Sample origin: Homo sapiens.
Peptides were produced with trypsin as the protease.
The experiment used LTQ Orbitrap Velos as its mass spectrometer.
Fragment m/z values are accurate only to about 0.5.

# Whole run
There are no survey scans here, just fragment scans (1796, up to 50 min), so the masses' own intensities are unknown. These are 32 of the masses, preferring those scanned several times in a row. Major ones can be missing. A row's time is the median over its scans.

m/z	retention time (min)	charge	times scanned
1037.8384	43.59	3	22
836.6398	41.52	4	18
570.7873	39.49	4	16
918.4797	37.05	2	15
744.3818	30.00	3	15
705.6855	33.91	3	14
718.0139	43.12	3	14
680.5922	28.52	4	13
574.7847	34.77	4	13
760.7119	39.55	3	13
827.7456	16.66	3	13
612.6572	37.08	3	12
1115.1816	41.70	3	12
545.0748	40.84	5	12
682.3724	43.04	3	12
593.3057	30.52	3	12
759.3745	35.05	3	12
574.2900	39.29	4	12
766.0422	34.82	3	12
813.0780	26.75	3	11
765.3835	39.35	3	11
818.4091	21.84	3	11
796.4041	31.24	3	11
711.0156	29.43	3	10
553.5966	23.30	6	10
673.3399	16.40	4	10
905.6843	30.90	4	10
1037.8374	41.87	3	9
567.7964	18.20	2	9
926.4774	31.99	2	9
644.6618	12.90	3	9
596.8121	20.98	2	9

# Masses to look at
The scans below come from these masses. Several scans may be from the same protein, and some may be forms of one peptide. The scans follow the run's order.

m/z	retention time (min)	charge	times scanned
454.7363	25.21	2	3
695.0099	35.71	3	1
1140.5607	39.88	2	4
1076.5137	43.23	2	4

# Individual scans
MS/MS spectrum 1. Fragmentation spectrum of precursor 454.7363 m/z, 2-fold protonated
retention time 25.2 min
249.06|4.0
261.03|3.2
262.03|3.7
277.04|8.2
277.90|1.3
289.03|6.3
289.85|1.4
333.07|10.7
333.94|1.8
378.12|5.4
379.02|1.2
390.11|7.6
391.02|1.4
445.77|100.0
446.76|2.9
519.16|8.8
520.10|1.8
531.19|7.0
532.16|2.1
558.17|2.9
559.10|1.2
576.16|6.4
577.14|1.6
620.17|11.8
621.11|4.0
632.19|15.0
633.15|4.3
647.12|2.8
Peak annotations:
y2 +NR: 289.03
b2 +YP: 261.03
b5 +VIM[Oxidation]: 620.17
y4-H2O: 531.19
precursor-H2O^2+: 445.77
b5 M+1: 621.11
Leading candidate: YPVIM[Oxidation]NR (long shot, 30%) / YPVLM[Oxidation]NR (long shot, 30%)
Protein: Olfactory receptor 13F1 (OR13F1, Q8NGS4) (or a close relative), if the peptide is right

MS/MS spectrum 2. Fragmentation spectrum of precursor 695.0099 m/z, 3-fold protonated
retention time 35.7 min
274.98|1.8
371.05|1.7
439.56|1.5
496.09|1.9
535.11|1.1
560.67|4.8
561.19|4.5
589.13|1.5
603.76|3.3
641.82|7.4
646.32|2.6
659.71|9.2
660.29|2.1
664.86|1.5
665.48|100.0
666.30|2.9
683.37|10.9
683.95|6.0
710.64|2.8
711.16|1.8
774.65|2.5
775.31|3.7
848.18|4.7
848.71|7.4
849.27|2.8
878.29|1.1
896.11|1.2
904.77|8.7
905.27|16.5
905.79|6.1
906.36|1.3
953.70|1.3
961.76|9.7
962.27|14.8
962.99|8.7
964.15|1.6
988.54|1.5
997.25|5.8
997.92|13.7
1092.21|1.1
Peak annotations:
y5: 665.48
y12^2+: 683.37
b8: 775.31
b15^2+: 774.65
y16-NH3^2+: 905.27
y5 M+1: 666.30
Leading candidate: LSGQNAM[Oxidation]GSQDSLLEITFR (toss-up, 60%)
Protein: Carboxyl-terminal PDZ ligand of neuronal nitric oxide synthase protein (NOS1AP, O75052), if the peptide is right

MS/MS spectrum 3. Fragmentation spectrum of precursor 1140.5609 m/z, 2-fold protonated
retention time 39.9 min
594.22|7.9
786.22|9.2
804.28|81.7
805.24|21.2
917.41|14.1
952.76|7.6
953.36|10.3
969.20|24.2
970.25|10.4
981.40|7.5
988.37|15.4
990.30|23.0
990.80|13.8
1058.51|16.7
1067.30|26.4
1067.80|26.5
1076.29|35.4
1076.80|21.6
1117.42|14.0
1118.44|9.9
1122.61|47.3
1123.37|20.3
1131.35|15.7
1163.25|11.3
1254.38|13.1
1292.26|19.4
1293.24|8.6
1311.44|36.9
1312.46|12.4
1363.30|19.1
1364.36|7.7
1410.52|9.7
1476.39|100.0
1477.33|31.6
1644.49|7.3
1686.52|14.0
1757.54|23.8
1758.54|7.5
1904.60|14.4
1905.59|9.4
Peak annotations:
y5: 594.22
y7 +PL: 804.28
y8 +L: 917.41
y9 +A: 988.37
y10 +E: 1117.42
y11 +H: 1254.38
y12 +G: 1311.44
y13 +V: 1410.52
y15 +CM: 1644.49
y18^2+ +TFS: 990.30
y20^2+ +GD: 1076.29
b9: 969.20
b11 +GH: 1163.25
b12 +E: 1292.26
b13 +A: 1363.30
b14 +L: 1476.39
b16 +PL: 1686.52
b17 +A: 1757.54
b18 +F: 1904.60
b18^2+: 952.76
y7-H2O: 786.22
y18-H2O^2+: 981.40
b20^2+ or y20-H2O^2+: 1067.30
precursor-H2O^2+: 1131.35
y7 M+1: 805.24
b9 M+1: 970.25
y10 M+1: 1118.44
b12 M+1: 1293.24
y12 M+1: 1312.46
b13 M+1: 1364.36
b14 M+1: 1477.33
b17 M+1: 1758.54
b18 M+1: 1905.59
Leading candidate: KGDTFSCMVGHEALPLAFTQK (near certain, 99%)
Protein: Immunoglobulin heavy constant alpha 1 (IGHA1, P01876)

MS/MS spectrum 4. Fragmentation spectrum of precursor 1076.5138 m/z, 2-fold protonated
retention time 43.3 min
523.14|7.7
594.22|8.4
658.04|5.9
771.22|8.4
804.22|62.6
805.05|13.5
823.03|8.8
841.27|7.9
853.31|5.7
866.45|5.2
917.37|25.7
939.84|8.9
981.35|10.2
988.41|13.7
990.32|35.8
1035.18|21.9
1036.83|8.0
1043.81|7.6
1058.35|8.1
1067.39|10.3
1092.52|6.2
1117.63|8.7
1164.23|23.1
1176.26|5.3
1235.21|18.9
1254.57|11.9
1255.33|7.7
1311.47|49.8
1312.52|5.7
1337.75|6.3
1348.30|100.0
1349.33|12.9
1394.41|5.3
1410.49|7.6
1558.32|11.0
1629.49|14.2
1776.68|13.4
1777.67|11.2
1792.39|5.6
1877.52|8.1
Against scan 3, the neutral mass is about 128.09 Da lighter. Recurring here: that scan's y7, y8, y9, y10, y11, y12, y13 and y18^2+. Moved by the same mass: that scan's b9 to 841.27 (b8 here), b11 to 1035.18 (b10 here), b12 to 1164.23 (b11 here), b13 to 1235.21 (b12 here), b14 to 1348.30 (b13 here).
Peak annotations:
y4: 523.14
y5 +A: 594.22
y7 +PL: 804.22
y8 +L: 917.37
y9 +A: 988.41
y10 +E: 1117.63
y11 +H: 1254.57
y12 +G: 1311.47
y13 +V: 1410.49
y14^2+ +M: 771.22
y16^2+ +SC: 866.45
y17^2+ +F: 939.84
y18^2+ +T: 990.32
b8: 841.27
b10 +GH: 1035.18
b11 +E: 1164.23
b12 +A: 1235.21
b13 +L: 1348.30
b15 +PL: 1558.32
b16 +A: 1629.49
b17 +F: 1776.68
b18 +T: 1877.52
y18-H2O^2+: 981.35
b8-H2O or y15^2+: 823.03
precursor-H2O^2+: 1067.39
y7 M+1: 805.05
y12 M+1: 1312.52
b13 M+1: 1349.33
b17 M+1: 1777.67
Leading candidate: GDTFSCMVGHEALPLAFTQK (near certain, 99%)
Protein: Immunoglobulin heavy constant alpha 1 (IGHA1, P01876)

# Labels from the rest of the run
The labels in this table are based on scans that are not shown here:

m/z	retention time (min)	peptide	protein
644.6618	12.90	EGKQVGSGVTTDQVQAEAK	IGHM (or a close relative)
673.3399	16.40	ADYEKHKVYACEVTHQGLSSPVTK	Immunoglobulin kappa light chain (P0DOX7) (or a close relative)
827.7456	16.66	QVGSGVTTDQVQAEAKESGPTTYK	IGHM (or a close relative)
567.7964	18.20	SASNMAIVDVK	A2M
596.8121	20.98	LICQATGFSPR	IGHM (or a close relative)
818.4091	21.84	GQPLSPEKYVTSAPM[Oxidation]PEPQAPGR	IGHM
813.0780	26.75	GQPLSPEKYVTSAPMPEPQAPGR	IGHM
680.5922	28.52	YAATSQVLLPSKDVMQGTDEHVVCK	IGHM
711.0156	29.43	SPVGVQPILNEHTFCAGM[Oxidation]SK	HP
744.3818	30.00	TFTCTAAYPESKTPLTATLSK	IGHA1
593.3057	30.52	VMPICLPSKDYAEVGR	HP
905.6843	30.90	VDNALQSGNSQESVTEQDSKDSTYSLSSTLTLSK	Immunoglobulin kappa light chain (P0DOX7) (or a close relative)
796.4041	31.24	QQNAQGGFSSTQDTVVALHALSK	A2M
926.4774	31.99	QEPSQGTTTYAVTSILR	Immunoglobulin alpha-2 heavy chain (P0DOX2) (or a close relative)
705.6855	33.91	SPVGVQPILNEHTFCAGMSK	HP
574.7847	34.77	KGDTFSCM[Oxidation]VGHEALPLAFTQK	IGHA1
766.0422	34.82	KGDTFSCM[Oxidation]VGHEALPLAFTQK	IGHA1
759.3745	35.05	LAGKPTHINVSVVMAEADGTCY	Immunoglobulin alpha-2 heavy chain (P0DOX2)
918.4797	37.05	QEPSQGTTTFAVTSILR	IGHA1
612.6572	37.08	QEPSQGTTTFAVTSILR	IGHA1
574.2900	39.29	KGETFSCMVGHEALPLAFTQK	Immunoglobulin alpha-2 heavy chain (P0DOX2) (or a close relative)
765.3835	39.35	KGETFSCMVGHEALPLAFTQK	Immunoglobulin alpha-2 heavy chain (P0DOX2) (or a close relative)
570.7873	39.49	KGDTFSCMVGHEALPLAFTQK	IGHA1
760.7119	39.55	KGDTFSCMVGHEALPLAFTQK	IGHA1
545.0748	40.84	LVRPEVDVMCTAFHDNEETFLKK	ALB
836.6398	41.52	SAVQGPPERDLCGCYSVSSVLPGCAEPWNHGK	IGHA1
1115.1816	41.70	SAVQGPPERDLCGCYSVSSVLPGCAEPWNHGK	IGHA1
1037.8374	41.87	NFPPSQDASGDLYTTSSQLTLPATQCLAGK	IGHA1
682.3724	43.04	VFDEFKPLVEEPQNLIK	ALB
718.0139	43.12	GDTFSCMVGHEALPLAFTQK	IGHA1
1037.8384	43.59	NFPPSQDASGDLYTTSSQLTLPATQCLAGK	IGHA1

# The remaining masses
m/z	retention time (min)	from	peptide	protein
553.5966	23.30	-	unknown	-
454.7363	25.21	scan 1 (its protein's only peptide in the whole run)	YPVIM[Oxidation]NR (only a guess)	OR13F1 (or a close relative), if the peptide is right (rests on one peptide)
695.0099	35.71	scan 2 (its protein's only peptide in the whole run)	LSGQNAM[Oxidation]GSQDSLLEITFR (uncertain)	NOS1AP, if the peptide is right (rests on one peptide)
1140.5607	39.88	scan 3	KGDTFSCMVGHEALPLAFTQK	IGHA1
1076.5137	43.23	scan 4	GDTFSCMVGHEALPLAFTQK	IGHA1

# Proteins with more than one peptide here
- Scans 3 and 4: 2 peptides of Immunoglobulin heavy constant alpha 1 (IGHA1, P01876). These scans cover residues 307-327 of its 398 residues.